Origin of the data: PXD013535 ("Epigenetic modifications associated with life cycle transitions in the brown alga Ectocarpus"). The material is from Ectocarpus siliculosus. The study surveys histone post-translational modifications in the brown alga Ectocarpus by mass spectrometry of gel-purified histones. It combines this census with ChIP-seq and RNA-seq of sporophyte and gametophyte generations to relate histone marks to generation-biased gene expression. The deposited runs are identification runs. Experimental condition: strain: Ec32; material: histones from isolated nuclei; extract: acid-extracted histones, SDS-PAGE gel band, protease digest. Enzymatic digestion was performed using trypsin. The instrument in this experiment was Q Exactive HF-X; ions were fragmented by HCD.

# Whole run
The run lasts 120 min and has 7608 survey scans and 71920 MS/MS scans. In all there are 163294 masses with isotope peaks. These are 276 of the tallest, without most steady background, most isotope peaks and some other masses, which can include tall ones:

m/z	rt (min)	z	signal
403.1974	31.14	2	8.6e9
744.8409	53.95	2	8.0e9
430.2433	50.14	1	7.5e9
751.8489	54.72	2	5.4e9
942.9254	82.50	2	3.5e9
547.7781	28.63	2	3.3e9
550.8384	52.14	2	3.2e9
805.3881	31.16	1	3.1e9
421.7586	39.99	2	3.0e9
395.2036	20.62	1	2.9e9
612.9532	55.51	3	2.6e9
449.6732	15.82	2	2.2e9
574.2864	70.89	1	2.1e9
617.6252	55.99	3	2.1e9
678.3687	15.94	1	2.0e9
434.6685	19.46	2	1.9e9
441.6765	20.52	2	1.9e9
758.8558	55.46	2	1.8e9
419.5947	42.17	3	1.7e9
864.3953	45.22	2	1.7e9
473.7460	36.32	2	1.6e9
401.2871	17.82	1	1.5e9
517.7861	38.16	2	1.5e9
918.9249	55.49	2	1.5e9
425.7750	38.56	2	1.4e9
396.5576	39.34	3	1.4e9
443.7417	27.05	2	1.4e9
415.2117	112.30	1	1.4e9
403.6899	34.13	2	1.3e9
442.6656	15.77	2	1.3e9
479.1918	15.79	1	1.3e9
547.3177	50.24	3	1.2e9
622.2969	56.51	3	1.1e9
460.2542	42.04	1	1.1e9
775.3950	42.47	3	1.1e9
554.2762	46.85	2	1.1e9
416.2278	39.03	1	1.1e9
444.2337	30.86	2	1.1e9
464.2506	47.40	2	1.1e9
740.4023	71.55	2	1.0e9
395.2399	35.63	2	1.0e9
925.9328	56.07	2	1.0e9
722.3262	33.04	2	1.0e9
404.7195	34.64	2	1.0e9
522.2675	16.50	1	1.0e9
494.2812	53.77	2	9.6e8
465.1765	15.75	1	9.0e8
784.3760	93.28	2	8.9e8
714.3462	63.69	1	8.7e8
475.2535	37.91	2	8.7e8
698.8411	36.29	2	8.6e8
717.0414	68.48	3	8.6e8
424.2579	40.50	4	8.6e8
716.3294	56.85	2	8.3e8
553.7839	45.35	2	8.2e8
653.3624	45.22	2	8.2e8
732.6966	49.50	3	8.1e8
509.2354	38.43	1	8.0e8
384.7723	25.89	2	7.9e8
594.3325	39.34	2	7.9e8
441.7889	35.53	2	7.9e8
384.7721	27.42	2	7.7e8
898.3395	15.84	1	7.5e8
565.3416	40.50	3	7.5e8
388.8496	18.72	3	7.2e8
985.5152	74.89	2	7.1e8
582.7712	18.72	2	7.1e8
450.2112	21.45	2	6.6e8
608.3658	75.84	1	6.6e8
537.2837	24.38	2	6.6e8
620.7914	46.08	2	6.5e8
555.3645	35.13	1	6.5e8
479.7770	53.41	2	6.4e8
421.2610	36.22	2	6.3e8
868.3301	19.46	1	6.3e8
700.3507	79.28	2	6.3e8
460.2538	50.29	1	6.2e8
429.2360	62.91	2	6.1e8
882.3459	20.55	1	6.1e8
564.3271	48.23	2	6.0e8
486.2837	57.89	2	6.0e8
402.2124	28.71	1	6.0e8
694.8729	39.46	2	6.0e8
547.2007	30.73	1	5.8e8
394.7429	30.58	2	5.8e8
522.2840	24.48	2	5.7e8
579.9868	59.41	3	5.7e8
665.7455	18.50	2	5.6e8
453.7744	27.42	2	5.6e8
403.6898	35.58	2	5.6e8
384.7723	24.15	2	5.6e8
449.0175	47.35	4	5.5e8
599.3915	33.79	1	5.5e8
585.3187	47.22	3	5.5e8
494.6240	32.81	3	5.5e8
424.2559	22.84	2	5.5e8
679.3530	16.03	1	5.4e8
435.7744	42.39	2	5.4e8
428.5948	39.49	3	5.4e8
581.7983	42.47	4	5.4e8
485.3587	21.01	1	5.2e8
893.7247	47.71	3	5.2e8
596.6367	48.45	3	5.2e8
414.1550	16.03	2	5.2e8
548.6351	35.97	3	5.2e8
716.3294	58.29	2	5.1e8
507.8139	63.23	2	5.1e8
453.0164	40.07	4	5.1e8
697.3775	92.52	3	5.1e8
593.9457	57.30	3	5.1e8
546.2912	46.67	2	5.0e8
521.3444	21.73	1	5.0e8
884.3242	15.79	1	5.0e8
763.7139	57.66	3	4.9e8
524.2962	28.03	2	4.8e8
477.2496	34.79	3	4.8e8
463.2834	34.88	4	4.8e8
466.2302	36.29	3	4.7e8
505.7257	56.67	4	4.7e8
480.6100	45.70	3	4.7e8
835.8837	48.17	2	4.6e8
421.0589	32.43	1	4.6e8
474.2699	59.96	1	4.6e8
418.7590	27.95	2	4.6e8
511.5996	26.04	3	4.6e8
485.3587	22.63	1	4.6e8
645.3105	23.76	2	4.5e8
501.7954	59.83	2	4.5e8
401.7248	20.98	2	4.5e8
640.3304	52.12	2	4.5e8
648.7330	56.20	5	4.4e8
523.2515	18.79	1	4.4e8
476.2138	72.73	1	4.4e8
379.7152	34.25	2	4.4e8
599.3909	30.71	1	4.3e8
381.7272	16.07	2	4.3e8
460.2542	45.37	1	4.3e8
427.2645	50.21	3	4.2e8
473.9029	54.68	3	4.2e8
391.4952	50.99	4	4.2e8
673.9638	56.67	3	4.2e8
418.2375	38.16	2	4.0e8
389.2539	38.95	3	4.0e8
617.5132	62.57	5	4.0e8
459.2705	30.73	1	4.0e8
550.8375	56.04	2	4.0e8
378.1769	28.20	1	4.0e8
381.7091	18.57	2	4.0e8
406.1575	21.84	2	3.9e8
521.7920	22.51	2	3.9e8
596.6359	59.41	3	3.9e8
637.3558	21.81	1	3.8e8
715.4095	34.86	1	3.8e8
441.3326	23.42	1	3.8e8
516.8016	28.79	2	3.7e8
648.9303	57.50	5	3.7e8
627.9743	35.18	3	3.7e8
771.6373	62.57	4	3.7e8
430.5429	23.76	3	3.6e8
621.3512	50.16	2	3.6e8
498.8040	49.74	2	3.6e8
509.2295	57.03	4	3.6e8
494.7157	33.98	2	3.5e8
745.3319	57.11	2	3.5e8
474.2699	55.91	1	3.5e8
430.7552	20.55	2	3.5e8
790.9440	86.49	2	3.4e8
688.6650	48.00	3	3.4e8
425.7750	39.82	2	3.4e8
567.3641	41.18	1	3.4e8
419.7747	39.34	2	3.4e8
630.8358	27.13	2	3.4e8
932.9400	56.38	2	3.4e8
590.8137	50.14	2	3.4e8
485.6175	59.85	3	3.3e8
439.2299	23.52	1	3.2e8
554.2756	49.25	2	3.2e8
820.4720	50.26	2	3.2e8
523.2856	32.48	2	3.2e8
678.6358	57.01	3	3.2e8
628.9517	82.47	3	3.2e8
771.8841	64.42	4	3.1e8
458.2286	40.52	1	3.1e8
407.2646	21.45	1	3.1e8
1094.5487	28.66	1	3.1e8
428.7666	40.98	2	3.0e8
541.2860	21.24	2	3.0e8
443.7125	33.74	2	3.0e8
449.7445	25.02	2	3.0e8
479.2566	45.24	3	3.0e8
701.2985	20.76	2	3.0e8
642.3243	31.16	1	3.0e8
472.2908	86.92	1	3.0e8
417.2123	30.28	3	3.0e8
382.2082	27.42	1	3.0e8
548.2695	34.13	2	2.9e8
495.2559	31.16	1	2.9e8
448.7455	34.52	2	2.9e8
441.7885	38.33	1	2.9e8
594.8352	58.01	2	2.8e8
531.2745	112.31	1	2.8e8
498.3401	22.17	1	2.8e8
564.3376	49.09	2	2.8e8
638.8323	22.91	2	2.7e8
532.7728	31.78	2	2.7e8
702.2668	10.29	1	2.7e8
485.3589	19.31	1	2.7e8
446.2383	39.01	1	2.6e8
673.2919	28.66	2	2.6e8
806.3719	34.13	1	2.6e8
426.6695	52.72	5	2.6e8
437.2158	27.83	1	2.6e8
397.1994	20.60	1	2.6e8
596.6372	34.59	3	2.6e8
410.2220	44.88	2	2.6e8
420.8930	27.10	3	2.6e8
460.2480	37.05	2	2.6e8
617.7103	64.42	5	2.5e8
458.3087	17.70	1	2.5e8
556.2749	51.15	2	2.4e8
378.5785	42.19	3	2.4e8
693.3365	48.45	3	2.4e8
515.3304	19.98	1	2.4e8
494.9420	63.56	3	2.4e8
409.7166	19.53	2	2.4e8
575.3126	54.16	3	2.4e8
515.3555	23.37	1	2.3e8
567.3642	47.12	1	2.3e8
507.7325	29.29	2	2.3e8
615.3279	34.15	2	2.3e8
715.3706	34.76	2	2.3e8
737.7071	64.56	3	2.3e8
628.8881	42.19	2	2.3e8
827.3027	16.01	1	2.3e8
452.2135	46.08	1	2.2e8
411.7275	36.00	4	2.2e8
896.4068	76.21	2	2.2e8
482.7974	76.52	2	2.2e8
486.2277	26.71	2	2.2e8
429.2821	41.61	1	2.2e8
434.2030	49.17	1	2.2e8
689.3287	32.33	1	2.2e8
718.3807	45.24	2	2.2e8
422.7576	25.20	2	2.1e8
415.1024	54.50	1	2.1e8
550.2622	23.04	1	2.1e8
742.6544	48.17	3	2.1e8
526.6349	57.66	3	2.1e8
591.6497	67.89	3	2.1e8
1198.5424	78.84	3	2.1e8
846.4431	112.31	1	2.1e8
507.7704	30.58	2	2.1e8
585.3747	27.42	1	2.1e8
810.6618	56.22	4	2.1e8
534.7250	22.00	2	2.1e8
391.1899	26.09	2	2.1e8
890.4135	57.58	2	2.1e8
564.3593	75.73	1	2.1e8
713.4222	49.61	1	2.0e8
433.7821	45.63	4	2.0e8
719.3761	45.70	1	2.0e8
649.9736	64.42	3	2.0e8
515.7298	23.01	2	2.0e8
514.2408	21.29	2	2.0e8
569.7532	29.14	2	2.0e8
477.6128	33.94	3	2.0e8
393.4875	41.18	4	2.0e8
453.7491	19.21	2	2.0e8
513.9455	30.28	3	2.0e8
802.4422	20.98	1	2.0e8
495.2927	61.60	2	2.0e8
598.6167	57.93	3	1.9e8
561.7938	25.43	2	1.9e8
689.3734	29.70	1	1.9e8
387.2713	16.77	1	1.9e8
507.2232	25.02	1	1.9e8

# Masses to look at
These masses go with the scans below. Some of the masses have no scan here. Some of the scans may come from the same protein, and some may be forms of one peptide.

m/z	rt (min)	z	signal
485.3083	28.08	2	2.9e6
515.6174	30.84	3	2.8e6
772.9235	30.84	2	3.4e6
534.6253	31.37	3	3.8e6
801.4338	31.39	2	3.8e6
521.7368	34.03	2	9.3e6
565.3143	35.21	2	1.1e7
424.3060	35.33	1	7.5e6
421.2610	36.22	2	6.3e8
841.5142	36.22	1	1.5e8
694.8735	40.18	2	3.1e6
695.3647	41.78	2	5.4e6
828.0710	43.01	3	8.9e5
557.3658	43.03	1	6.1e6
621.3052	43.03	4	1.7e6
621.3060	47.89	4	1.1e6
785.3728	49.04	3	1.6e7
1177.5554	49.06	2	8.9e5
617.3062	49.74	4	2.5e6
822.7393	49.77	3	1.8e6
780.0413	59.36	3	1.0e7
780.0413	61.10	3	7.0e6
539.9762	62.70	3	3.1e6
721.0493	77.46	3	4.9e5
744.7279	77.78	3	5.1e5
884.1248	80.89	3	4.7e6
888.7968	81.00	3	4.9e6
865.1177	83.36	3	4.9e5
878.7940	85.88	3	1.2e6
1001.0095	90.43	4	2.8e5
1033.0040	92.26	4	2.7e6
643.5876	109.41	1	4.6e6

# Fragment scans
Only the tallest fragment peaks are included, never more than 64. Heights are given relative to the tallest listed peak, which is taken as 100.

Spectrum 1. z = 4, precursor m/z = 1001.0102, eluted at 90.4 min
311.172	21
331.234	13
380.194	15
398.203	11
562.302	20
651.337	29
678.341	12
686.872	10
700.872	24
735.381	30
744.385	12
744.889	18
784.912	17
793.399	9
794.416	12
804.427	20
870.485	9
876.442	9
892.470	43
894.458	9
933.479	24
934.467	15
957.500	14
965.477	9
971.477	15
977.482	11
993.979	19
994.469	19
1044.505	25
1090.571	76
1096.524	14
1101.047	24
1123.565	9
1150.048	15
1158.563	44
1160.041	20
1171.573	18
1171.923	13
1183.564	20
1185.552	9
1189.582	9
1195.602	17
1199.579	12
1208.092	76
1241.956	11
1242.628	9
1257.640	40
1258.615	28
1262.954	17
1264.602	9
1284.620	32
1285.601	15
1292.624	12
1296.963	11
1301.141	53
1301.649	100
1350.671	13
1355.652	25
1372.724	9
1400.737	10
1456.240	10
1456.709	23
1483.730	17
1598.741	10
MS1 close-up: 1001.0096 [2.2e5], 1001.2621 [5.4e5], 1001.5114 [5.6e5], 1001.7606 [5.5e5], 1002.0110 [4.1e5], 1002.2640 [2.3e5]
Top hit: LTGM[+15.9949]AFRVPTPNVSVVDLTC[+57.0215]TLDK[+14.0157]ATSYEEIC[+57.0215]AAIK (almost certain)
From: Glyceraldehyde-3-phosphate dehydrogenase (GAP, D7FSU9)
Ions assigned: {"y23++ isotope": 1301.649, "b10": 1090.571, "y21++": 1208.092, "y23++": 1301.141, "y20++": 1158.563, "b8": 892.470, "y22++": 1257.640, "y11": 1284.620, "b14-H2O++": 735.381, "b12++": 651.337, "y18++": 1044.505, "y12": 1355.652, "b13++": 700.872, "y8": 933.479, "y19++": 1101.047, "internal PNV": 311.172, "y5": 562.302, "y7": 804.427, "y10": 1183.564, "y17++": 993.979, "b14++ isotope": 744.889, "b15-H2O++": 784.912, "y34+++": 1262.954, "y20-NH3++": 1150.048, "b18++": 957.500, "y9": 1096.524, "y24++": 1350.671, "y3": 331.234, "y21-NH3++": 1199.579, "b14++": 744.385, "y23-NH3++": 1292.624, "internal PNVS": 398.203, "y26++": 1456.240, "b13": 1400.737, "b7": 793.399}

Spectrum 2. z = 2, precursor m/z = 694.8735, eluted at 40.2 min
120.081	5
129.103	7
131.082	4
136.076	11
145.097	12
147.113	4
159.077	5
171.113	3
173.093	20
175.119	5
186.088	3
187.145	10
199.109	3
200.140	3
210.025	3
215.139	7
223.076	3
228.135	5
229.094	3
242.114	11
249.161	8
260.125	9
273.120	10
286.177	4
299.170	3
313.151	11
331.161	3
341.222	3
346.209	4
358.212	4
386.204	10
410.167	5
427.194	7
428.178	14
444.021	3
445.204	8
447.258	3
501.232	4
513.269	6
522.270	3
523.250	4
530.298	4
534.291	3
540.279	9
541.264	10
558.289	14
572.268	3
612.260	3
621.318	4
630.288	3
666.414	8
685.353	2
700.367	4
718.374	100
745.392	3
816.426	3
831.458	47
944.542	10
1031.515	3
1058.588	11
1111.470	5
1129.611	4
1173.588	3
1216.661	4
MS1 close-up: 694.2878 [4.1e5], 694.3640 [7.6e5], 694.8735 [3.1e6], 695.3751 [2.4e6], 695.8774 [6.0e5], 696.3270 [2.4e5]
Top hit: TASANIIPSSTGAAK (almost certain)
From: Glyceraldehyde-3-phosphate dehydrogenase (GAP, D7FSU9)
Ions assigned: {"y8": 718.374, "y9": 831.458, "b2": 173.093, "b5-NH3": 428.178, "b6": 558.289, "a2": 145.097, "y11": 1058.588, "b3-H2O": 242.114, "b4-H2O": 313.151, "y10": 944.542, "internal SAN": 273.120, "internal SANI": 386.204, "b6-NH3": 541.264, "b3": 260.125, "b6-H2O": 540.279, "b5": 445.204, "y1-H2O": 129.103, "b5-H2O": 427.194, "internal AS": 159.077, "internal NI": 228.135, "y13": 1216.661, "internal AS-CO": 131.082, "y4": 346.209, "internal PSSTGA": 501.232, "y1": 147.113, "y7": 621.318, "a6": 530.298, "y8-H2O": 700.367, "y6": 534.291, "internal ANI": 299.170, "internal AN": 186.088, "b4": 331.161, "y2-H2O": 200.140, "y5": 447.258}

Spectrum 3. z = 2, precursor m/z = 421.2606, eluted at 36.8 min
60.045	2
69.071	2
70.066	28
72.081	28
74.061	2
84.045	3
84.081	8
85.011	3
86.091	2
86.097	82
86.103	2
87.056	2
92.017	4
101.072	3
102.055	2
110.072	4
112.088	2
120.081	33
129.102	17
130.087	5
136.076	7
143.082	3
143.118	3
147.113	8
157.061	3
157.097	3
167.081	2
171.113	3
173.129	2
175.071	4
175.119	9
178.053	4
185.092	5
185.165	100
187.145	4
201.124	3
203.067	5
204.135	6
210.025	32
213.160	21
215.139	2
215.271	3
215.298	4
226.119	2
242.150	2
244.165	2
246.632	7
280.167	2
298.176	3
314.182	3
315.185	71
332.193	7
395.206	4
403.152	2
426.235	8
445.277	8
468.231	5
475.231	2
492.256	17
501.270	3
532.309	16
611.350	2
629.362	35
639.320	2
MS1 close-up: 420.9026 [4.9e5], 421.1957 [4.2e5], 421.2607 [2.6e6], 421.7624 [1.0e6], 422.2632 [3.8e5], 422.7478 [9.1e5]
Top hit: VIPSLQGK (almost certain)
From: Glyceraldehyde-3-phosphate dehydrogenase (GAP, D7FSU9)
Ions assigned: {"a2": 185.165, "immonium L/I": 86.097, "y6++": 315.185, "y6": 629.362, "immonium P": 70.066, "immonium V": 72.081, "b2": 213.160, "y1-H2O": 129.102, "y5": 532.309, "y1": 147.113, "y4": 445.277, "internal PSLQ": 426.235, "immonium K-NH3": 84.081, "y3": 332.193, "y2": 204.135, "internal PS": 185.092, "y1-NH3": 130.087, "internal PS-CO": 157.097, "internal IPS": 298.176, "y3-H2O": 314.182, "immonium Q-NH3": 84.045, "immonium Q": 101.072, "internal SL": 201.124, "internal IPS-H2O": 280.167, "internal LQ": 242.150, "y6-H2O": 611.350, "internal PS-H2O": 167.081, "immonium S": 60.045, "internal SL-CO": 173.129}

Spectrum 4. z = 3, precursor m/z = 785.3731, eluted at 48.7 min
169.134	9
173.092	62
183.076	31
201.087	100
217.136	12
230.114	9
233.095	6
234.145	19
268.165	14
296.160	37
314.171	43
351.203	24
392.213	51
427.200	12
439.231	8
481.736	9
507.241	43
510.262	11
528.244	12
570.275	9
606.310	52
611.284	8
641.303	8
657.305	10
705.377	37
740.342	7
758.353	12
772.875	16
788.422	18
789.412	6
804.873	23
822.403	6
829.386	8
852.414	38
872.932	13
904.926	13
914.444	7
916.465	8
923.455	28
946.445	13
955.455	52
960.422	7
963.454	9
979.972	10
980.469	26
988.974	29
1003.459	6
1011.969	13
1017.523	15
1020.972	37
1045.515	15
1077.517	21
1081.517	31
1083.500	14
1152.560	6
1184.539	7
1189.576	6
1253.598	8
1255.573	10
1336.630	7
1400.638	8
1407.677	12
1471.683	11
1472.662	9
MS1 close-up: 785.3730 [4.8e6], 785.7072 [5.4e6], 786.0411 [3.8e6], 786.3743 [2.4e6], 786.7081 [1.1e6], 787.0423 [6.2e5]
Top hit: EALMTTVHAM[+15.9949]TATQM[+15.9949]VVDGTSK (almost certain)
From: Glyceraldehyde-3-phosphate dehydrogenase (GAP, D7FSU9)
Ions assigned: {"b2": 201.087, "a2": 173.092, "y18++": 955.455, "y6": 606.310, "y4": 392.213, "b3": 314.171, "y5": 507.241, "y8": 852.414, "y7": 705.377, "b3-H2O": 296.160, "y19++": 1020.972, "b2-H2O": 183.076, "y10": 1081.517, "y19-CH4SO++": 988.974, "y18-CH4SO++": 923.455, "y9": 980.469, "y15++": 804.873, "y20++": 1077.517, "y2": 234.145, "y15-CH4SO++": 772.875, "y10-CH4SO": 1017.523, "y20-CH4SO++": 1045.515, "b10-H2O": 1083.500, "y17++": 904.926, "y17-CH4SO++": 872.932, "y18-H2O++": 946.445, "y19-H2O++": 1011.969, "y14-CH4SO": 1407.677, "b5-H2O": 528.244, "b4-H2O": 427.200, "y14": 1471.683, "b12-H2O": 1255.573, "internal TQ": 230.114, "y9-H2O++": 481.736, "y9-NH3": 963.454, "internal TTVH": 439.231, "y12": 1253.598, "y13": 1400.638, "b11-H2O": 1184.539, "y11": 1152.560, "internal MT": 233.095}

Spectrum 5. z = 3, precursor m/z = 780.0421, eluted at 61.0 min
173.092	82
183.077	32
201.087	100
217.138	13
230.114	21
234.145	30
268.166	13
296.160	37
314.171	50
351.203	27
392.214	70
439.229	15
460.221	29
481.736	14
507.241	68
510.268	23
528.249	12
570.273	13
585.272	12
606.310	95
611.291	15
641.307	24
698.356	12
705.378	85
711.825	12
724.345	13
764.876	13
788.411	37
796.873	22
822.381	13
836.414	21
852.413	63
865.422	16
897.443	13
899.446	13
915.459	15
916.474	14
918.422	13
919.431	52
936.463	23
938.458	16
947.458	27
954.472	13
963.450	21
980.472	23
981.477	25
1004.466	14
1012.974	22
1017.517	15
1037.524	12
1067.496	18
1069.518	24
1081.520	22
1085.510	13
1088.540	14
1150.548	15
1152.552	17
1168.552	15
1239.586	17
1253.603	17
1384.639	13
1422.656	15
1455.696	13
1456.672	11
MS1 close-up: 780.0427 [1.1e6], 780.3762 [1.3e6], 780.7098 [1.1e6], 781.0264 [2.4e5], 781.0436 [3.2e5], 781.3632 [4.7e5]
Relative to scan 4, the neutral mass is about 15.99 Da lighter. Shared peaks include that scan's y5, y6, y7, y8, y9, y10, y11 and y12. Moved by the same mass, divided by the ion's charge: that scan's y13 to 1384.639, y15++ to 796.873, y18++ to 947.458, y19++ to 1012.974, y20++ to 1069.518.
Top hit: EALMTTVHAMTATQM[+15.9949]VVDGTSK (almost certain)
From: Glyceraldehyde-3-phosphate dehydrogenase (GAP, D7FSU9)
Ions assigned: {"b2": 201.087, "y6": 606.310, "y7": 705.378, "a2": 173.092, "y4": 392.214, "y5": 507.241, "y8": 852.413, "b3": 314.171, "b3-H2O": 296.160, "y8-CH4SO": 788.411, "b2-H2O": 183.077, "y2": 234.145, "y18++": 947.458, "y9 isotope": 981.477, "y20++": 1069.518, "y9": 980.472, "b9-H2O": 936.463, "y19++": 1012.974, "y15++": 796.873, "y10": 1081.520, "y9-NH3": 963.450, "internal TQ": 230.114, "b10-H2O": 1067.496, "y11": 1152.552, "y12": 1253.603, "b12-H2O": 1239.586, "y18-H2O++": 938.458, "b8-H2O": 865.422, "internal TTVH": 439.229, "y10-CH4SO": 1017.517, "y18-CH4SO++": 915.459, "b11-H2O": 1168.552, "y9-CH4SO": 916.474, "y9-H2O++": 481.736, "y19-NH3++": 1004.466, "b9": 954.472, "y15-CH4SO++": 764.876, "b10": 1085.510, "y13": 1384.639, "b5-H2O": 528.249, "y20-CH4SO++": 1037.524}

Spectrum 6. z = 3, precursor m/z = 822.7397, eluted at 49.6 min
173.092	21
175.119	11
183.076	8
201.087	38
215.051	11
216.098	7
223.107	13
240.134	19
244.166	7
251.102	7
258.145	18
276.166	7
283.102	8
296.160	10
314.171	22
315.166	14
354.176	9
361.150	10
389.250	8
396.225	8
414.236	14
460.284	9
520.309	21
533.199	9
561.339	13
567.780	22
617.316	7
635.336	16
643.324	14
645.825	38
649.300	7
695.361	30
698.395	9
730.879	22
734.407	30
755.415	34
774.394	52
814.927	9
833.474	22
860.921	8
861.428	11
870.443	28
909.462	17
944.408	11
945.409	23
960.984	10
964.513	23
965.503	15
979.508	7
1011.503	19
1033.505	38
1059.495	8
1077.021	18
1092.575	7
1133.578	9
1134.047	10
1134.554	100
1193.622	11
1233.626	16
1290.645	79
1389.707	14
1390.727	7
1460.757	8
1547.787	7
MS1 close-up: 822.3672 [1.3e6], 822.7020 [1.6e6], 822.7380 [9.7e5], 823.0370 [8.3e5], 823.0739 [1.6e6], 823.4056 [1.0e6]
Compared with scan 4, this peptide measures about 112.10 Da heavier. Recurring here: that scan's b2 and b3. Shifted by that mass, divided by the ion's charge: scan 4's y8 to 964.513 (y9 here), y9 to 1092.575 (y10 here), y10 to 1193.622 (y11 here), y15++ to 860.921 (y16++ here), y17++ to 960.984 (y18++ here).
Top hit: EALMTTVHAM[+15.9949]TATQMVVDGTSKK (almost certain)
From: Glyceraldehyde-3-phosphate dehydrogenase (GAP, D7FSU9)
Ions assigned: {"b2": 201.087, "y7": 734.407, "y9": 964.513, "y8": 833.474, "b3": 314.171, "y5": 520.309, "a2": 173.092, "y19++": 1011.503, "y20++": 1077.021, "y6": 635.336, "y16++ isotope": 861.428, "y11": 1193.622, "b3-H2O": 296.160, "y18++": 960.984, "b2-H2O": 183.076, "y16++": 860.921, "y19-CH4SO++": 979.508, "y10": 1092.575}

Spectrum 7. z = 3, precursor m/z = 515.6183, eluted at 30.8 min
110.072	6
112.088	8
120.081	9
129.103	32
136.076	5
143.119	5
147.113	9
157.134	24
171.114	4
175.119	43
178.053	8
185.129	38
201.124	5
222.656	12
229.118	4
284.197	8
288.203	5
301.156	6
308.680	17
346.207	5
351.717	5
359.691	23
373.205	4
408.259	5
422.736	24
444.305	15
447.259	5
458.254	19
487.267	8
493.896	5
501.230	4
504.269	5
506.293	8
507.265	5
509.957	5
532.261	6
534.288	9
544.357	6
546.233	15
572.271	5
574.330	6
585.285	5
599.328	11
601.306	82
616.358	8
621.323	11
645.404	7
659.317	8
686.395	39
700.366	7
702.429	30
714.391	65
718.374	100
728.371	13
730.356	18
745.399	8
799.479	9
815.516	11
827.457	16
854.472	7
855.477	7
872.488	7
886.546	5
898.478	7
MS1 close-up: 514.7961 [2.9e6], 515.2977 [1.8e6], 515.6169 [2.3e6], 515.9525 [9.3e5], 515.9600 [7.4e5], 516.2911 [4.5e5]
Against scan 2, this peptide measures about 156.10 Da heavier. The peaks in common include that scan's y1, y4, y5, y6, y7 and y8. Moved by the same mass: that scan's b4 to 487.267 (b5 here), b5 to 601.306 (b6 here), b6 to 714.391 (b7 here).
Top hit: RTASANIIPSSTGAAK (almost certain)
From: Glyceraldehyde-3-phosphate dehydrogenase (GAP, D7FSU9)
Ions assigned: {"y8": 718.374, "b6": 601.306, "b7": 714.391, "a7": 686.395, "y1-H2O": 129.103, "y8++": 359.691, "y7": 621.323, "y6": 534.288, "y1": 147.113, "b10++": 506.293, "immonium R-NH3": 112.088, "b5": 487.267, "y8-H2O": 700.366, "b6++": 301.156, "y5": 447.259, "y4": 346.207, "y2-NH3": 201.124, "internal PSSTGA": 501.230}

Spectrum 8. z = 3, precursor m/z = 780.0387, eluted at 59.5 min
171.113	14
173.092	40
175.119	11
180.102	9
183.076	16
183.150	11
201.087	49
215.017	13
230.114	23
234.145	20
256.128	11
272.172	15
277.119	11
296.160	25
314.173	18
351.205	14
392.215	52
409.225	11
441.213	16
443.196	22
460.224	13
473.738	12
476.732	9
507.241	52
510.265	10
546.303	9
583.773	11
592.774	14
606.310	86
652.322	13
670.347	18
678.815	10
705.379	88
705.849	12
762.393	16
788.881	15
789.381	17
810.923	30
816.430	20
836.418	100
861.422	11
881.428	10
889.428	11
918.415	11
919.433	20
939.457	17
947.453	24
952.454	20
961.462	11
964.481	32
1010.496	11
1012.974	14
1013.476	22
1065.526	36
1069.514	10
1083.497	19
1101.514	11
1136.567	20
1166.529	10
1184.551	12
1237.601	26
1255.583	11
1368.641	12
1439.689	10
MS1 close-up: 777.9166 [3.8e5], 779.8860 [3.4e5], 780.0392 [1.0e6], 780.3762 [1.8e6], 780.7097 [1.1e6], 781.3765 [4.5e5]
The same precursor as scan 5. A modification may sit on another residue here, which would move the fragments between the two sites. Shared peaks include scan 5's b3, y2, y4, y5, y6, y7, y19++ and y20++.
Top hit: EALM[+15.9949]TTVHAMTATQMVVDGTSK (almost certain)
From: Glyceraldehyde-3-phosphate dehydrogenase (GAP, D7FSU9)
Ions assigned: {"y8": 836.418, "y7": 705.379, "y6": 606.310, "y4": 392.215, "y5": 507.241, "b2": 201.087, "a2": 173.092, "y10": 1065.526, "y9": 964.481, "y12": 1237.601, "b3-H2O": 296.160, "y9-NH3": 947.453, "internal TQ": 230.114, "y19++ isotope": 1013.476, "b4-H2O": 443.196, "b9-H2O": 952.454, "y2": 234.145, "y11": 1136.567, "b10-H2O": 1083.497, "b3": 314.173, "y15++ isotope": 789.381, "y18++": 939.457, "b2-H2O": 183.076, "b8-H2O++": 441.213, "y15++": 788.881, "b11-H2O++": 592.774, "y19++": 1012.974, "internal TQMV": 460.224, "y9-H2O++": 473.738, "y13": 1368.641, "b11-H2O": 1184.551, "b10": 1101.514, "b12-H2O": 1255.583, "b8-H2O": 881.428, "y20++": 1069.514, "y14": 1439.689, "b13-H2O++": 678.815, "b9-H2O++": 476.732}

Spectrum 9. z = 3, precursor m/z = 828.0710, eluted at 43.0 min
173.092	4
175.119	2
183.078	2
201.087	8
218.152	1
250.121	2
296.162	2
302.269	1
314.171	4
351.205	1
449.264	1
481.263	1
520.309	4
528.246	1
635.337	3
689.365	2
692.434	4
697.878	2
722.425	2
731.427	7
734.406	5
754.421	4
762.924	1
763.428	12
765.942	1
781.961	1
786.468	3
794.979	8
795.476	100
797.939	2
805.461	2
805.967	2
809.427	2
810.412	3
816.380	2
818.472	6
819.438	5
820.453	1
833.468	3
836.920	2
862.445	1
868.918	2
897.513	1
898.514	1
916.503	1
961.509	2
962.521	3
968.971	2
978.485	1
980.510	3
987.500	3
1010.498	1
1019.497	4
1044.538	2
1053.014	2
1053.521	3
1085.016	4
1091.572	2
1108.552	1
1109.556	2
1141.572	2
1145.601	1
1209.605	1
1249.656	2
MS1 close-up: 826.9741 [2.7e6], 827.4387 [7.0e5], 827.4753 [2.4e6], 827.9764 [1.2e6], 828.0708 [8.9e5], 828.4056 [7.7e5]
Relative to scan 6, the neutral mass is about 15.99 Da heavier. The peaks in common include scan 6's b2, b3, y5, y6, y7 and y8. Moved by the same mass, divided by the ion's charge: that scan's y9 to 980.510, y10 to 1108.552, y11 to 1209.605, y16++ to 868.918, y18++ to 968.971.
Top hit: EALMTTVHAM[+15.9949]TATQM[+15.9949]VVDGTSKK (almost certain)
From: Glyceraldehyde-3-phosphate dehydrogenase (GAP, D7FSU9)
Ions assigned: {"b2": 201.087, "y7": 734.406, "y5": 520.309, "y19++": 1019.497, "b3": 314.171, "y20++": 1085.016, "a2": 173.092, "y20-CH4SO++ isotope": 1053.521, "y6": 635.337, "y8": 833.468, "y19-CH4SO++": 987.500, "y9": 980.510, "y21++": 1141.572, "b2-H2O": 183.078, "y16++": 868.918, "y20-CH4SO++": 1053.014, "y21-CH4SO++": 1109.556, "y18++": 968.971, "y16-CH4SO++": 836.920, "b3-H2O": 296.162, "b15-H2O++": 816.380, "y9-CH4SO": 916.503, "b5-H2O": 528.246, "y11": 1209.605, "y10": 1108.552, "y19-H2O++": 1010.498}

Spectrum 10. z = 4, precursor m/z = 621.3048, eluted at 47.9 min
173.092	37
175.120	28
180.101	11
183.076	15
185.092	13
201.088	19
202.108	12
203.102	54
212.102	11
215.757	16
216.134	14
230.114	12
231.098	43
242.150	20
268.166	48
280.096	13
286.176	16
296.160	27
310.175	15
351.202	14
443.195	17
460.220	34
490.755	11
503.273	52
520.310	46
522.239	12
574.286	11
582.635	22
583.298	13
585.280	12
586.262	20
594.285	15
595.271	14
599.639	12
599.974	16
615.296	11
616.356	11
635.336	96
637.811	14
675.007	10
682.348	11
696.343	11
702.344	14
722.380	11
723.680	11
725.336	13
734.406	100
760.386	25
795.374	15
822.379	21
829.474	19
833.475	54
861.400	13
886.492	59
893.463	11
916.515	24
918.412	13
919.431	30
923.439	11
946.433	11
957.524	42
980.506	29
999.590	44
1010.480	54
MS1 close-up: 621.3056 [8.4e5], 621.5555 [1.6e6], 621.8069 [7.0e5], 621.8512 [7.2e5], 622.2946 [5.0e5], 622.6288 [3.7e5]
Same neutral mass as scan 9, at another charge, but 5 min later. A modification may sit on another residue here, which would move the fragments between the two sites. Shared peaks include that scan's b2, y5, y6, y7, y8 and y9.
Top hit: EALM[+15.9949]TTVHAMTATQM[+15.9949]VVDGTSKK (more likely than not); EALMTTVHAM[+15.9949]TATQM[+15.9949]VVDGTSKK (less likely)
Localization is not certain.
From: Glyceraldehyde-3-phosphate dehydrogenase (GAP, D7FSU9)
Ions assigned for the leading candidate: {"y7": 734.406, "y6": 635.336, "b19++": 1010.480, "y8": 833.475, "y5": 520.310, "a2": 173.092, "y9": 980.506, "b3-H2O": 296.160, "y9-CH4SO": 916.515, "b2": 201.088, "b4-H2O": 443.195, "a3": 286.176, "b2-H2O": 183.076, "y16+++": 574.286, "y13-H2O++": 682.348, "y9++": 490.755, "y20+++": 723.680}

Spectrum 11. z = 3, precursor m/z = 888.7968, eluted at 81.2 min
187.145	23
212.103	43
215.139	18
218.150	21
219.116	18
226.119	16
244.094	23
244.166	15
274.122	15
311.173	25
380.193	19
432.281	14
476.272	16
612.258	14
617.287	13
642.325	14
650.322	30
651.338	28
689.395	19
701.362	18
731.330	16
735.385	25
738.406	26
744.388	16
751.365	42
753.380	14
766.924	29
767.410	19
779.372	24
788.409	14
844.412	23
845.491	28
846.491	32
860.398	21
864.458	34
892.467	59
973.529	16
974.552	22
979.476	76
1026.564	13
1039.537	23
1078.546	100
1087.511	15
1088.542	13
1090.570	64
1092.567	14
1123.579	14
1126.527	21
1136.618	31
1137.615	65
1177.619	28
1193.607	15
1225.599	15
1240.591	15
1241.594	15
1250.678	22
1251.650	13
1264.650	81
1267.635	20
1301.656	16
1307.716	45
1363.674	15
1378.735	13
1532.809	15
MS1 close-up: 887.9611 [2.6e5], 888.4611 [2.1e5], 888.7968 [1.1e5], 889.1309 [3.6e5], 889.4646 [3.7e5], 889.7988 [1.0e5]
Compared with scan 1, the neutral mass is about 1336.64 Da lighter. Shared peaks include that scan's b8, b10, b12++ and b14++.
Top hit: LTGM[+15.9949]AFRVPTPNVSVVDLTC[+71.0371]TLDK (more likely than not)
From: Glyceraldehyde-3-phosphate dehydrogenase (GAP, D7FSU9), if the peptide is right
Ions assigned: {"y9": 1078.546, "y11": 1264.650, "y8": 979.476, "b10": 1090.570, "b8": 892.467, "internal PN": 212.103, "y6": 751.365, "y7": 864.458, "y5": 650.322, "b12++": 651.338, "y10": 1177.619, "internal PNV": 311.173, "b14-H2O++": 735.385, "a2": 187.145, "y23-NH3++": 1267.635, "b2": 215.139, "b12": 1301.656, "b14++": 744.388, "y4": 476.272, "a3": 244.166, "b22-NH3++": 1193.607, "y20++": 1123.579, "b12-H2O++": 642.325}

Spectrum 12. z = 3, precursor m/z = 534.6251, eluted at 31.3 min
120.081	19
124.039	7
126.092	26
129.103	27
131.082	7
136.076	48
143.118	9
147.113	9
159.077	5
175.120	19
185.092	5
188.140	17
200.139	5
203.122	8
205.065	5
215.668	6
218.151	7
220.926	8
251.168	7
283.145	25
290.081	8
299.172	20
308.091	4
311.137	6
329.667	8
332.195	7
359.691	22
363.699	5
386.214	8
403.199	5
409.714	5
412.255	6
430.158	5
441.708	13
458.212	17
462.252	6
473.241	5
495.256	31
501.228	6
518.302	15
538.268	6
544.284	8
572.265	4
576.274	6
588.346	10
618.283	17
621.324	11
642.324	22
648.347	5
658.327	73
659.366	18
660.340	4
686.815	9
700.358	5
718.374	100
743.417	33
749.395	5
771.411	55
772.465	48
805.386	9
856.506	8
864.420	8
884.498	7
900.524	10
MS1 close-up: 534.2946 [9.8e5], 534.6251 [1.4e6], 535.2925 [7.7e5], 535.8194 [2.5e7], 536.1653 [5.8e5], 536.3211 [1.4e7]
Compared with scan 7, the neutral mass is about 57.02 Da heavier. The peaks in common include scan 7's y1, y7, y8 and y8++. Shifted by that mass, divided by the ion's charge: scan 7's b5 to 544.284 (b6 here), b6 to 658.327 (b7 here), b6++ to 329.667 (b7++ here), b7 to 771.411 (b8 here).
Top hit: GRTASANIIPSSTGAAK (almost certain)
From: Glyceraldehyde-3-phosphate dehydrogenase (GAP, D7FSU9)
Ions assigned: {"y8": 718.374, "b7": 658.327, "b8": 771.411, "a8": 743.417, "y1-H2O": 129.103, "y8++": 359.691, "internal ANI": 299.172, "y7": 621.324, "y1": 147.113, "b4": 386.214, "b6": 544.284, "b7++": 329.667, "a9": 856.506, "y2": 218.151, "b9": 884.498, "internal ANII": 412.255, "internal PSSTGA": 501.228, "y2-H2O": 200.139, "y8-H2O": 700.358, "b14-H2O++": 648.347, "b5": 473.241}

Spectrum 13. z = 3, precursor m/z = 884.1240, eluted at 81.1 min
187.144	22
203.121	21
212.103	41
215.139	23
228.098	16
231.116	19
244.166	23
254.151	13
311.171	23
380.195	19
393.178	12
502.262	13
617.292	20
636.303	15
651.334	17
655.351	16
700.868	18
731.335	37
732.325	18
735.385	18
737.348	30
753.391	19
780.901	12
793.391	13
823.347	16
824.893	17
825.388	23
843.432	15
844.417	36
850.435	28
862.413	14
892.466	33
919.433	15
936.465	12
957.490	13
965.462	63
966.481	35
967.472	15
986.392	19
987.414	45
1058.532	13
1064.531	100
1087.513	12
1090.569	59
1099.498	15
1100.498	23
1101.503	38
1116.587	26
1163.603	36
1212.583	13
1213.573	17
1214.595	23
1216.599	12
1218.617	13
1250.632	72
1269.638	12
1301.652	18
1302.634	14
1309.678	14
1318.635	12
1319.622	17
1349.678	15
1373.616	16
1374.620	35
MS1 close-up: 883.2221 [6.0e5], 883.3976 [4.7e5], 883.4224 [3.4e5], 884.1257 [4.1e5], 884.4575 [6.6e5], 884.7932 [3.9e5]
Compared with scan 1, the neutral mass is about 1350.66 Da lighter. Recurring here: that scan's b7, b8, b10, b12++ and b13++. Moved by the same mass, divided by the ion's charge: that scan's y26++ to 780.901 (y14++ here).
Top hit: LTGM[+15.9949]AFRVPTPNVSVVDLTC[+57.0215]TLDK (almost certain)
From: Glyceraldehyde-3-phosphate dehydrogenase (GAP, D7FSU9)
Ions assigned: {"y9": 1064.531, "y11": 1250.632, "y8": 965.462, "b10": 1090.569, "internal PN": 212.103, "y10": 1163.603, "b8": 892.466, "y6": 737.348, "y7": 850.435, "y20++": 1116.587, "a3": 244.166, "b2": 215.139, "internal PNV": 311.171, "a2": 187.144, "b13++": 700.868, "b12": 1301.652, "b14-H2O++": 735.385, "b12++": 651.334, "y12": 1349.678, "y5": 636.303, "b3-H2O": 254.151, "y22++": 1218.617, "b7": 793.391, "y14++": 780.901}
Further peaks fit a co-eluting peptide: STGFC[+57.0215]LIYDSVEDMK, 2+, precursor 882.89. Ions: b4 393.178, y7 823.347, y9 1099.498, y10 1212.583

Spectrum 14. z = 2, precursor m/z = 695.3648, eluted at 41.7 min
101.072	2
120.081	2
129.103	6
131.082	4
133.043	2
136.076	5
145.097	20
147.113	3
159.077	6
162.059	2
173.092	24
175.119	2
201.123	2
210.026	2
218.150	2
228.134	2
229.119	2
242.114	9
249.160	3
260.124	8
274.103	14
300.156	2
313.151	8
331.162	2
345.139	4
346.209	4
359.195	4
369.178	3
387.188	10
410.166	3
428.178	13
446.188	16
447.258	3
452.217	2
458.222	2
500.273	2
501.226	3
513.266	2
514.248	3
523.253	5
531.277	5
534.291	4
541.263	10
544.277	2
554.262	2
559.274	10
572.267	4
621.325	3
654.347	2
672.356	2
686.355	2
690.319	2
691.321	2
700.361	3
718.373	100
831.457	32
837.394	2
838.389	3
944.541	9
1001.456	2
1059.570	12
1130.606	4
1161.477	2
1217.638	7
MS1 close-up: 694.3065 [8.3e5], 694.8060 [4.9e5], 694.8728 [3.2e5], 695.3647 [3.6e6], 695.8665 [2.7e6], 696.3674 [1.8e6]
Compared with scan 2, this peptide measures about 0.98 Da heavier. Recurring here: scan 2's y1, y4, y5, y6, y7, y8, y9 and y10. Moved by the same mass: scan 2's b5 to 446.188, b6 to 559.274, y11 to 1059.570, y13 to 1217.638.
Top hit: TASAN[+0.9840]IIPSSTGAAK (almost certain)
From: Glyceraldehyde-3-phosphate dehydrogenase (GAP, D7FSU9)
Ions assigned: {"y8": 718.373, "y9": 831.457, "b2": 173.092, "a2": 145.097, "b5": 446.188, "internal SAN[+0.9840]": 274.103, "b5-H2O": 428.178, "y11": 1059.570, "b6-H2O": 541.263, "internal SAN[+0.9840]I": 387.188, "b6": 559.274, "b3-H2O": 242.114, "y10": 944.541, "b4-H2O": 313.151, "b3": 260.124, "y13": 1217.638, "internal AS": 159.077, "y1-H2O": 129.103, "a6": 531.277, "y4": 346.209, "y12": 1130.606, "internal ASAN[+0.9840]": 345.139, "internal AS-CO": 131.082, "y6": 534.291, "y7": 621.325, "y8-H2O": 700.361, "y5": 447.258, "y1": 147.113, "internal AN[+0.9840]I": 300.156, "b7-H2O": 654.347, "y2-NH3": 201.123, "b7": 672.356, "b4": 331.162, "y2": 218.150, "precursor-H2O++": 686.355, "internal N[+0.9840]I": 229.119}

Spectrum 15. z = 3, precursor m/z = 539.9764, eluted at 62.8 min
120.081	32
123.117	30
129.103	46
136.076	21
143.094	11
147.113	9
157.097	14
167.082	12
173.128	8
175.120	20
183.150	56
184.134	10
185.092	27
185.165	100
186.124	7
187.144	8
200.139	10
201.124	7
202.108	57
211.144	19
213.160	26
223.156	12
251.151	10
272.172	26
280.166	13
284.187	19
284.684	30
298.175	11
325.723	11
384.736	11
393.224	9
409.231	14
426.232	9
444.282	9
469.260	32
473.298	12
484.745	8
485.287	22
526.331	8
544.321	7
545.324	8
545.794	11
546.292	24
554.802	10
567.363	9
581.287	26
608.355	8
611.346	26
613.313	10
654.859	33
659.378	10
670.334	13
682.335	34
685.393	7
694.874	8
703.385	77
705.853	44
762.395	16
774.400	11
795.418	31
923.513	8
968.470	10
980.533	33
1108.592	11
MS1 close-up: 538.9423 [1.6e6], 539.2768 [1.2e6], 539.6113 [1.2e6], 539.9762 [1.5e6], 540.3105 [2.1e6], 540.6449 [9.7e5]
Relative to scan 3, this peptide measures about 776.40 Da heavier. The peaks in common include that scan's b2. Moved by the same mass, divided by the ion's charge: that scan's y1 to 923.513 (y8 here), y2 to 980.533 (y9 here), y3 to 1108.592 (y10 here), y6++ to 703.385 (y13++ here).
Top hit: VIPSLQGKLTGMAFR (almost certain)
From: Glyceraldehyde-3-phosphate dehydrogenase (GAP, D7FSU9)
Ions assigned: {"a2": 185.165, "y13++": 703.385, "internal IP-CO": 183.150, "y6": 682.335, "y9": 980.533, "y12++": 654.859, "immonium F": 120.081, "y13+++": 469.260, "y7": 795.418, "internal PS": 185.092, "y11++": 611.346, "b2": 213.160, "y5": 581.287, "y10-NH3++": 546.292, "y1": 175.120, "internal IP": 211.144, "internal PS-CO": 157.097, "internal IPS-H2O": 280.166, "internal PS-H2O": 167.082, "y10": 1108.592, "internal IPS": 298.175, "y10-H2O++": 545.794, "y10++": 554.802, "internal PSLQ": 426.232, "y3": 393.224, "y13-NH3++": 694.874, "internal SL-CO": 173.128, "y8": 923.513, "internal SL": 201.124, "internal GK": 186.124}

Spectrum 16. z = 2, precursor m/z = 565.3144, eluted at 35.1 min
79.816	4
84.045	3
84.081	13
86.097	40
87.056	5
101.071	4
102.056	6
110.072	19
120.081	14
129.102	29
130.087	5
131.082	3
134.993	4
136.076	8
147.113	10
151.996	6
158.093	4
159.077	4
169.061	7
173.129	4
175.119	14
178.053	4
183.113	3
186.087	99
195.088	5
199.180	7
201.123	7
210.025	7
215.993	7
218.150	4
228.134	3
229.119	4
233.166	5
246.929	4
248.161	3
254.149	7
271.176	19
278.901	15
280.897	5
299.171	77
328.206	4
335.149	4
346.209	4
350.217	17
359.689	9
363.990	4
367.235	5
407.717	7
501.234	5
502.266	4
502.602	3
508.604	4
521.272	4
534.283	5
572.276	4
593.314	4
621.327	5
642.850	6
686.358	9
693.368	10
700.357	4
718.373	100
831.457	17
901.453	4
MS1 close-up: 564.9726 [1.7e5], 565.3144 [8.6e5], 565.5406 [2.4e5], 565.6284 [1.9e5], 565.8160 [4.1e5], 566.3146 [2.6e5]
Relative to scan 2, the neutral mass is about 259.12 Da lighter. Recurring here: that scan's y1, y4, y6, y8 and y9. Moved by the same mass: scan 2's b5 to 186.087 (b2 here), b6 to 299.171 (b3 here).
Top hit: ANIIPSSTGAAK (almost certain)
From: Glyceraldehyde-3-phosphate dehydrogenase (GAP, D7FSU9)
Ions assigned: {"y8": 718.373, "b2": 186.087, "b3": 299.171, "immonium L/I": 86.097, "y1-H2O": 129.102, "a3": 271.176, "y9": 831.457, "immonium K-NH3": 84.081, "y1": 147.113, "y8++": 359.689, "b2-NH3": 169.061, "y2-NH3": 201.123, "y9-NH3++": 407.717, "immonium N": 87.056, "y6": 534.283, "y1-NH3": 130.087, "internal PSSTGA": 501.234, "y2": 218.150, "y8-H2O": 700.357, "y4": 346.209, "a2": 158.093, "internal TG": 159.077, "internal TG-CO": 131.082, "internal NI": 228.134}

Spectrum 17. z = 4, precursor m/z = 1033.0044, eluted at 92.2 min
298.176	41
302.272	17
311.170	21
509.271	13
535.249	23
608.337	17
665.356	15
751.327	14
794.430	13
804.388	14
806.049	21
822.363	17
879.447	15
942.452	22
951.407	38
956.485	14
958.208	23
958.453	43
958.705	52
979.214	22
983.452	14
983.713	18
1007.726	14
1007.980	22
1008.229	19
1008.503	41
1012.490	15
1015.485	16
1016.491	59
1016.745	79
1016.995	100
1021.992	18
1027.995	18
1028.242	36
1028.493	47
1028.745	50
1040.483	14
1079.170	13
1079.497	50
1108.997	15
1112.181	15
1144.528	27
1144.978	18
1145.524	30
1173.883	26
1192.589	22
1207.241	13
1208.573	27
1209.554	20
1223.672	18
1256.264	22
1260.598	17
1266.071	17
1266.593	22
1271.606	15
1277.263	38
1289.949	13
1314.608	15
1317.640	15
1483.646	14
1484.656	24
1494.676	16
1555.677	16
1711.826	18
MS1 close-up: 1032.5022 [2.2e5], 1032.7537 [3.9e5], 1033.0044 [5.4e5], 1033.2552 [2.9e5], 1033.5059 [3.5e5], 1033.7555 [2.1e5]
Top hit: VPTPNVSVVDLTC[+57.0215]TLDKATSYEEIC[+57.0215]AAIKEASESGPM[+15.9949]K picked at isotope +2 (highly likely)
From: Glyceraldehyde-3-phosphate dehydrogenase (GAP, D7FSU9)
Ions assigned: {"precursor-CH4SO++++ 2nd isotope": 1016.995, "precursor-CH4SO++++ isotope": 1016.745, "precursor-CH4SO++++": 1016.491, "y35++++ 2nd isotope": 958.705, "y10": 1079.497, "precursor-NH3++++ 2nd isotope": 1028.745, "precursor-NH3++++ isotope": 1028.493, "y35++++ isotope": 958.453, "b3": 298.176, "y35+++": 1277.263, "y9": 951.407, "precursor-NH3++++": 1028.242, "y21++": 1144.528, "y22++": 1208.573, "y32+++": 1173.883, "y35++++": 958.208, "y5": 535.249, "y11": 1192.589, "y37++++ isotope": 1007.980, "y22+++": 806.049, "internal PNV": 311.170, "y37++++ 2nd isotope": 1008.229, "precursor-H2O++++": 1027.995, "b16": 1711.826, "y23++": 1266.071, "b23++": 1260.598, "y8": 822.363, "b6": 608.337, "y14": 1494.676, "y20++": 1108.997, "y13-NH3": 1317.640, "y37++++": 1007.726, "y15++": 804.388, "y28+++": 1040.483, "y7": 751.327, "b8": 794.430, "b5": 509.271}

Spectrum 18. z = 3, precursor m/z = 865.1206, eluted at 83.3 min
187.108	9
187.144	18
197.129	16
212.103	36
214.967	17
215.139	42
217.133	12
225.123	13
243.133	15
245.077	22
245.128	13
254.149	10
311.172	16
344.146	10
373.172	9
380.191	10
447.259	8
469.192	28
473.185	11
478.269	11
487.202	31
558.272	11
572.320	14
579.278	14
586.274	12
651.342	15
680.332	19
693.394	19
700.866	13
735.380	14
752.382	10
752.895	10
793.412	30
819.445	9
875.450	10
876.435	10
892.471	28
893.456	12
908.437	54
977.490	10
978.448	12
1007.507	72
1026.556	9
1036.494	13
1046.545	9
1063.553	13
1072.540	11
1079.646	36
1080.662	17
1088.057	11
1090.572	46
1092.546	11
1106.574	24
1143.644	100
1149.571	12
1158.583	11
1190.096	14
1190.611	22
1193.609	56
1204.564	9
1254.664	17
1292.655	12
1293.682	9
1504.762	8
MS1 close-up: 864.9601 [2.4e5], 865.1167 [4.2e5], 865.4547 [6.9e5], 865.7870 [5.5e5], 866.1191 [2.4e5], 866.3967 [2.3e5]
Against scan 13, this peptide measures about 57.01 Da lighter. Shared peaks include scan 13's b2, b8, b10, b12++ and b13++. Shifted by that mass: scan 13's y6 to 680.332, y8 to 908.437, y9 to 1007.507, y10 to 1106.574, y11 to 1193.609.
Top hit: LTGM[+15.9949]AFRVPTPNVSVVDLTCTLDK (almost certain)
From: Glyceraldehyde-3-phosphate dehydrogenase (GAP, D7FSU9)
Ions assigned: {"y9": 1007.507, "y11": 1193.609, "y8": 908.437, "b10": 1090.572, "b2": 215.139, "internal PN": 212.103, "b7": 793.412, "b8": 892.471, "y10": 1106.574, "y6": 680.332, "a2": 187.144, "internal PNV": 311.172, "b2-H2O": 197.129, "b12++": 651.342, "y5": 579.278, "b14-H2O++": 735.380, "y22++": 1190.096, "b13++": 700.866, "y12": 1292.655, "b10-H2O": 1072.540, "y20++": 1088.057, "y14++": 752.382, "b8-NH3": 875.450, "b3-H2O": 254.149, "internal VS": 187.108}

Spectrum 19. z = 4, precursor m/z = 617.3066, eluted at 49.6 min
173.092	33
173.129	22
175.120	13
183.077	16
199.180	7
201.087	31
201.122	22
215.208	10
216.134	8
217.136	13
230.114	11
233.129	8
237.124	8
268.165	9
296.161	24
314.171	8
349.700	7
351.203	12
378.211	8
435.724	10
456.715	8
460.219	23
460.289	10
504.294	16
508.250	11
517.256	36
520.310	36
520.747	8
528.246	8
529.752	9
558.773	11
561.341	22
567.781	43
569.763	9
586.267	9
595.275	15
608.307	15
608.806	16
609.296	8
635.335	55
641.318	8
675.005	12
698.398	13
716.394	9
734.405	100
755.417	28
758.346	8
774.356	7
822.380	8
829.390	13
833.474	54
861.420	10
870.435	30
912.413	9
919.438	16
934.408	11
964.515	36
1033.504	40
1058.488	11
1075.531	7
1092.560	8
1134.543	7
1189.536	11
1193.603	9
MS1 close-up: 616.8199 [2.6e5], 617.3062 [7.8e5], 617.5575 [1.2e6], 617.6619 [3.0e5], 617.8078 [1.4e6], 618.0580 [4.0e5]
Same neutral mass as scan 6, in a different charge state and at about the same time. The peaks in common include scan 6's b2, b3, y5, y6, y7, y8 and y9.
Top hit: EALMTTVHAM[+15.9949]TATQMVVDGTSKK (more likely than not); EALM[+15.9949]TTVHAMTATQMVVDGTSKK (less likely)
Localization is not certain.
From: Glyceraldehyde-3-phosphate dehydrogenase (GAP, D7FSU9)
Ions assigned for the leading candidate: {"y7": 734.405, "y6": 635.335, "y8": 833.474, "y9": 964.515, "y5": 520.310, "a2": 173.092, "b2": 201.087, "b3-H2O": 296.161, "internal TQMV": 460.219, "b2-H2O": 183.077, "y7-H2O": 716.394, "b3": 314.171, "b5-H2O": 528.246}

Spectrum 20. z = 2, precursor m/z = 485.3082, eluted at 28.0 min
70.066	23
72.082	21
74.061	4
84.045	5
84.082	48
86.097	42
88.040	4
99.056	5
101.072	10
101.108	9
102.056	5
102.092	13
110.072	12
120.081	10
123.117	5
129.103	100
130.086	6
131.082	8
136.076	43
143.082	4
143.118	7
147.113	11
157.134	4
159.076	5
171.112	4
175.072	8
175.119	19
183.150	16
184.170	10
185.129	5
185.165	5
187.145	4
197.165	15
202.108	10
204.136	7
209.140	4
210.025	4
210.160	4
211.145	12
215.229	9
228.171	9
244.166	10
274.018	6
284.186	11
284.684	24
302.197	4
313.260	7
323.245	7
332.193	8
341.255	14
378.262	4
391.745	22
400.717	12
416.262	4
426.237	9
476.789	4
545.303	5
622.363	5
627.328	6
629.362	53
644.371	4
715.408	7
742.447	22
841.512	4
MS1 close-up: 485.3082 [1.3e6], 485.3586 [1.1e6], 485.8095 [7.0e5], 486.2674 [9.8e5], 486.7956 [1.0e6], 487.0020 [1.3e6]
Against scan 3, the neutral mass is about 128.10 Da heavier. The peaks in common include that scan's y1, y2, y3 and y6. Shifted by that mass: that scan's b2 to 341.255 (b3 here).
Top hit: KVIPSLQGK (almost certain)
From: Glyceraldehyde-3-phosphate dehydrogenase (GAP, D7FSU9)
Ions assigned: {"y1-H2O": 129.103, "y6": 629.362, "immonium K-NH3": 84.082, "immonium L/I": 86.097, "immonium P": 70.066, "y7": 742.447, "immonium V": 72.082, "b3": 341.255, "b2-NH3": 211.145, "y1": 147.113, "immonium Q": 101.072, "internal PSLQ": 426.237, "a1": 101.108, "b2": 228.171, "y3": 332.193, "b3-H2O": 323.245, "a3": 313.260, "y2": 204.136, "y1-NH3": 130.086, "immonium Q-NH3": 84.045, "y8": 841.512, "b2-H2O": 210.160}

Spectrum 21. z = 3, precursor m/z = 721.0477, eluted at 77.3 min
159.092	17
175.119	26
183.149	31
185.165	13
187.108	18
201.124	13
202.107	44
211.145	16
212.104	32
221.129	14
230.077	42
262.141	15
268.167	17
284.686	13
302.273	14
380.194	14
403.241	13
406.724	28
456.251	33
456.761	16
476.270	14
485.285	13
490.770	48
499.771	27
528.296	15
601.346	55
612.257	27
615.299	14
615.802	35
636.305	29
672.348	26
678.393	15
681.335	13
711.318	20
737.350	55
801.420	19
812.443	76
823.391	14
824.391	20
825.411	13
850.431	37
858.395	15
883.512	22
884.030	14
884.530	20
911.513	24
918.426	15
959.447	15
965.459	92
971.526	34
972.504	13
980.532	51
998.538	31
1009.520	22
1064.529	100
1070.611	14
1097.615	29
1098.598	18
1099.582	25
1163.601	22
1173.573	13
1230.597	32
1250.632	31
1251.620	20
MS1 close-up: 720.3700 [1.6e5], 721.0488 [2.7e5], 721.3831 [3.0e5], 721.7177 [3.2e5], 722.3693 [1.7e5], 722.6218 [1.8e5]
Relative to scan 13, this peptide measures about 489.23 Da lighter. Recurring here: that scan's y5, y6, y7, y8, y9, y10 and y11. Moved by the same mass, divided by the ion's charge: that scan's b8 to 403.241 (b3 here), b10 to 601.346 (b5 here), b12++ to 406.724 (b7++ here), b13++ to 456.251 (b8++ here).
Top hit: FRVPTPNVSVVDLTC[+57.0215]TLDK (almost certain)
From: Glyceraldehyde-3-phosphate dehydrogenase (GAP, D7FSU9)
Ions assigned: {"y9": 1064.529, "y8": 965.459, "b7": 812.443, "b5": 601.346, "y6": 737.350, "b9-H2O": 980.532, "b9-H2O++": 490.770, "y7": 850.431, "b8++": 456.251, "internal PN": 212.104, "b9": 998.538, "y11": 1250.632, "y5": 636.305, "b10": 1097.615, "b7++": 406.724, "b9++": 499.771, "b8": 911.513, "y10": 1163.601, "a8": 883.512, "internal VS": 187.108, "y2": 262.141, "y4": 476.270, "b3": 403.241}

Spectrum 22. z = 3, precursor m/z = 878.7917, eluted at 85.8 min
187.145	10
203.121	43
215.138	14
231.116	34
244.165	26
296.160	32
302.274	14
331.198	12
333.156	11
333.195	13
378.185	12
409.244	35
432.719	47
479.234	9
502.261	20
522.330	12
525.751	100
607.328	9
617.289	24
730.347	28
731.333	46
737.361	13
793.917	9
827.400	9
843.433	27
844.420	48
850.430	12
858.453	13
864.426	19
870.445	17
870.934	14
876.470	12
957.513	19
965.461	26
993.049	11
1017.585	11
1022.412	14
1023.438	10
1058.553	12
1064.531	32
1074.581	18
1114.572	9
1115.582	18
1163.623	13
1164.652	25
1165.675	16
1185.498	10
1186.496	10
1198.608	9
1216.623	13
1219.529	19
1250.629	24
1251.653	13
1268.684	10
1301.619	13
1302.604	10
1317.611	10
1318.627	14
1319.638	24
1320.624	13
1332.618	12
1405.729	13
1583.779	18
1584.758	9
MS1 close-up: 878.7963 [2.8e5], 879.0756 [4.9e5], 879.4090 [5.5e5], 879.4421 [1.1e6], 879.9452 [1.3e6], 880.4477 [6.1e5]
Compared with scan 13, this peptide measures about 16.00 Da lighter. The peaks in common include that scan's b2, y6, y7, y8, y9 and y11. Shifted by that mass: scan 13's b8 to 876.470, b10 to 1074.581.
Top hit: LTGMAFRVPTPNVSVVDLTC[+57.0215]TLDK (highly likely)
From: Glyceraldehyde-3-phosphate dehydrogenase (GAP, D7FSU9)
Ions assigned: {"y9": 1064.531, "a3": 244.165, "y8": 965.461, "y11": 1250.629, "b10": 1074.581, "b2": 215.138, "y16-H2O++": 870.934, "y6": 737.361, "b8-H2O": 858.453, "y7": 850.430, "b8": 876.470, "a2": 187.145}

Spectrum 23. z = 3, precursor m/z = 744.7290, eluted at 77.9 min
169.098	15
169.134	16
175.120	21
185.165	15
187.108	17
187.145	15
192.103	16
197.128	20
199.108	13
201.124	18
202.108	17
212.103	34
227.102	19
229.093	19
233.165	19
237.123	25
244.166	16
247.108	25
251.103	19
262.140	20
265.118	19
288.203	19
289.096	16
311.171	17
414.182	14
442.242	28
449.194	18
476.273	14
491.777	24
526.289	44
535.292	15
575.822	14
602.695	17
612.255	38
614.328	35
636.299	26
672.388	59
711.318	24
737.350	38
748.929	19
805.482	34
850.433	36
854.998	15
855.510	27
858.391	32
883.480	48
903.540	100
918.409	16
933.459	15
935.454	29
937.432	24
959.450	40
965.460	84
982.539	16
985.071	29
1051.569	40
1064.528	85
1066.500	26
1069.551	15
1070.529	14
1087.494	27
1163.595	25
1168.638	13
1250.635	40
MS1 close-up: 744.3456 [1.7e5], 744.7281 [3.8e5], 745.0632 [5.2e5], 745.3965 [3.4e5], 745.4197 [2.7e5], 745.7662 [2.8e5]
Compared with scan 21, the neutral mass is about 71.04 Da heavier. Shared peaks include scan 21's y4, y5, y6, y7, y8, y9, y10 and y11. Moved by the same mass, divided by the ion's charge: scan 21's b5 to 672.388 (b6 here), b7 to 883.480 (b8 here), b7++ to 442.242 (b8++ here), b8 to 982.539 (b9 here), b8++ to 491.777 (b9++ here).
Top hit: AFRVPTPNVSVVDLTC[+57.0215]TLDK (almost certain)
From: Glyceraldehyde-3-phosphate dehydrogenase (GAP, D7FSU9)
Ions assigned: {"y9": 1064.528, "y8": 965.460, "b6": 672.388, "b8": 883.480, "b10-H2O++": 526.289, "y11": 1250.635, "b10-H2O": 1051.569, "y6": 737.350, "y7": 850.433, "b8++": 442.242, "y5": 636.299, "y10": 1163.595, "b9++": 491.777, "y2": 262.140, "internal PNV": 311.171, "b9": 982.539, "b10++": 535.292, "b11-H2O++": 575.822, "y4": 476.273, "b11": 1168.638}

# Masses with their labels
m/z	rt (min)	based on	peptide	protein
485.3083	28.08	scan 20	KVIPSLQGK	GAP
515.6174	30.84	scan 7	RTASANIIPSSTGAAK	GAP
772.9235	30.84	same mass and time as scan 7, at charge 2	RTASANIIPSSTGAAK	GAP
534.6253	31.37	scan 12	GRTASANIIPSSTGAAK	GAP
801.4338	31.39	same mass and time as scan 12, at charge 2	GRTASANIIPSSTGAAK	GAP
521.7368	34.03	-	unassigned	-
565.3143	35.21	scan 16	ANIIPSSTGAAK	GAP
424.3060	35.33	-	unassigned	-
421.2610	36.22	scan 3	VIPSLQGK	GAP
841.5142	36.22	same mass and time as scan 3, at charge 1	VIPSLQGK	GAP
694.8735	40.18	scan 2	TASANIIPSSTGAAK	GAP
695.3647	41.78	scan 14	TASAN[+0.9840]IIPSSTGAAK	GAP
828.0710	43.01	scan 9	EALMTTVHAM[+15.9949]TATQM[+15.9949]VVDGTSKK	GAP
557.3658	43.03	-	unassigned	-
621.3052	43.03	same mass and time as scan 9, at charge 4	EALMTTVHAM[+15.9949]TATQM[+15.9949]VVDGTSKK	GAP
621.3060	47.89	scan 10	EALM[+15.9949]TTVHAMTATQM[+15.9949]VVDGTSKK (site uncertain)	GAP
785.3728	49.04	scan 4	EALMTTVHAM[+15.9949]TATQM[+15.9949]VVDGTSK	GAP
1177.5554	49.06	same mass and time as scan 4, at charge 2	EALMTTVHAM[+15.9949]TATQM[+15.9949]VVDGTSK	GAP
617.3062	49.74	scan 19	EALMTTVHAM[+15.9949]TATQMVVDGTSKK (site uncertain)	GAP
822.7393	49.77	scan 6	EALMTTVHAM[+15.9949]TATQMVVDGTSKK	GAP
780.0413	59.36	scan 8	EALM[+15.9949]TTVHAMTATQMVVDGTSK	GAP
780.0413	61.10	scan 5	EALMTTVHAMTATQM[+15.9949]VVDGTSK	GAP
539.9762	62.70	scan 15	VIPSLQGKLTGMAFR	GAP
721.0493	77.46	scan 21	FRVPTPNVSVVDLTC[+57.0215]TLDK	GAP
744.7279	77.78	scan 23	AFRVPTPNVSVVDLTC[+57.0215]TLDK	GAP
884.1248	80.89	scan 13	LTGM[+15.9949]AFRVPTPNVSVVDLTC[+57.0215]TLDK	GAP
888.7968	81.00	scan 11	LTGM[+15.9949]AFRVPTPNVSVVDLTC[+71.0371]TLDK (uncertain)	GAP, if the peptide is right
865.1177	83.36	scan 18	LTGM[+15.9949]AFRVPTPNVSVVDLTCTLDK	GAP
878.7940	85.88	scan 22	LTGMAFRVPTPNVSVVDLTC[+57.0215]TLDK	GAP
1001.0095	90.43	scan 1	LTGM[+15.9949]AFRVPTPNVSVVDLTC[+57.0215]TLDK[+14.0157]ATSYEEIC[+57.0215]AAIK	GAP
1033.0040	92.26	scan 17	VPTPNVSVVDLTC[+57.0215]TLDKATSYEEIC[+57.0215]AAIKEASESGPM[+15.9949]K picked at isotope +2	GAP
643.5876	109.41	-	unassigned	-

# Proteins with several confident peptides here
- Scans 1, 2, 3, 4, 5, 6, 7, 8, 9, 10, 12, 13, 14, 15, 16, 17, 18, 19, 20, 21, 22 and 23: 14 peptides of Glyceraldehyde-3-phosphate dehydrogenase (GAP, D7FSU9). These scans cover residues 214-236, 241-257 and 261-314 of its 385 residues. Scan 11 may belong here too.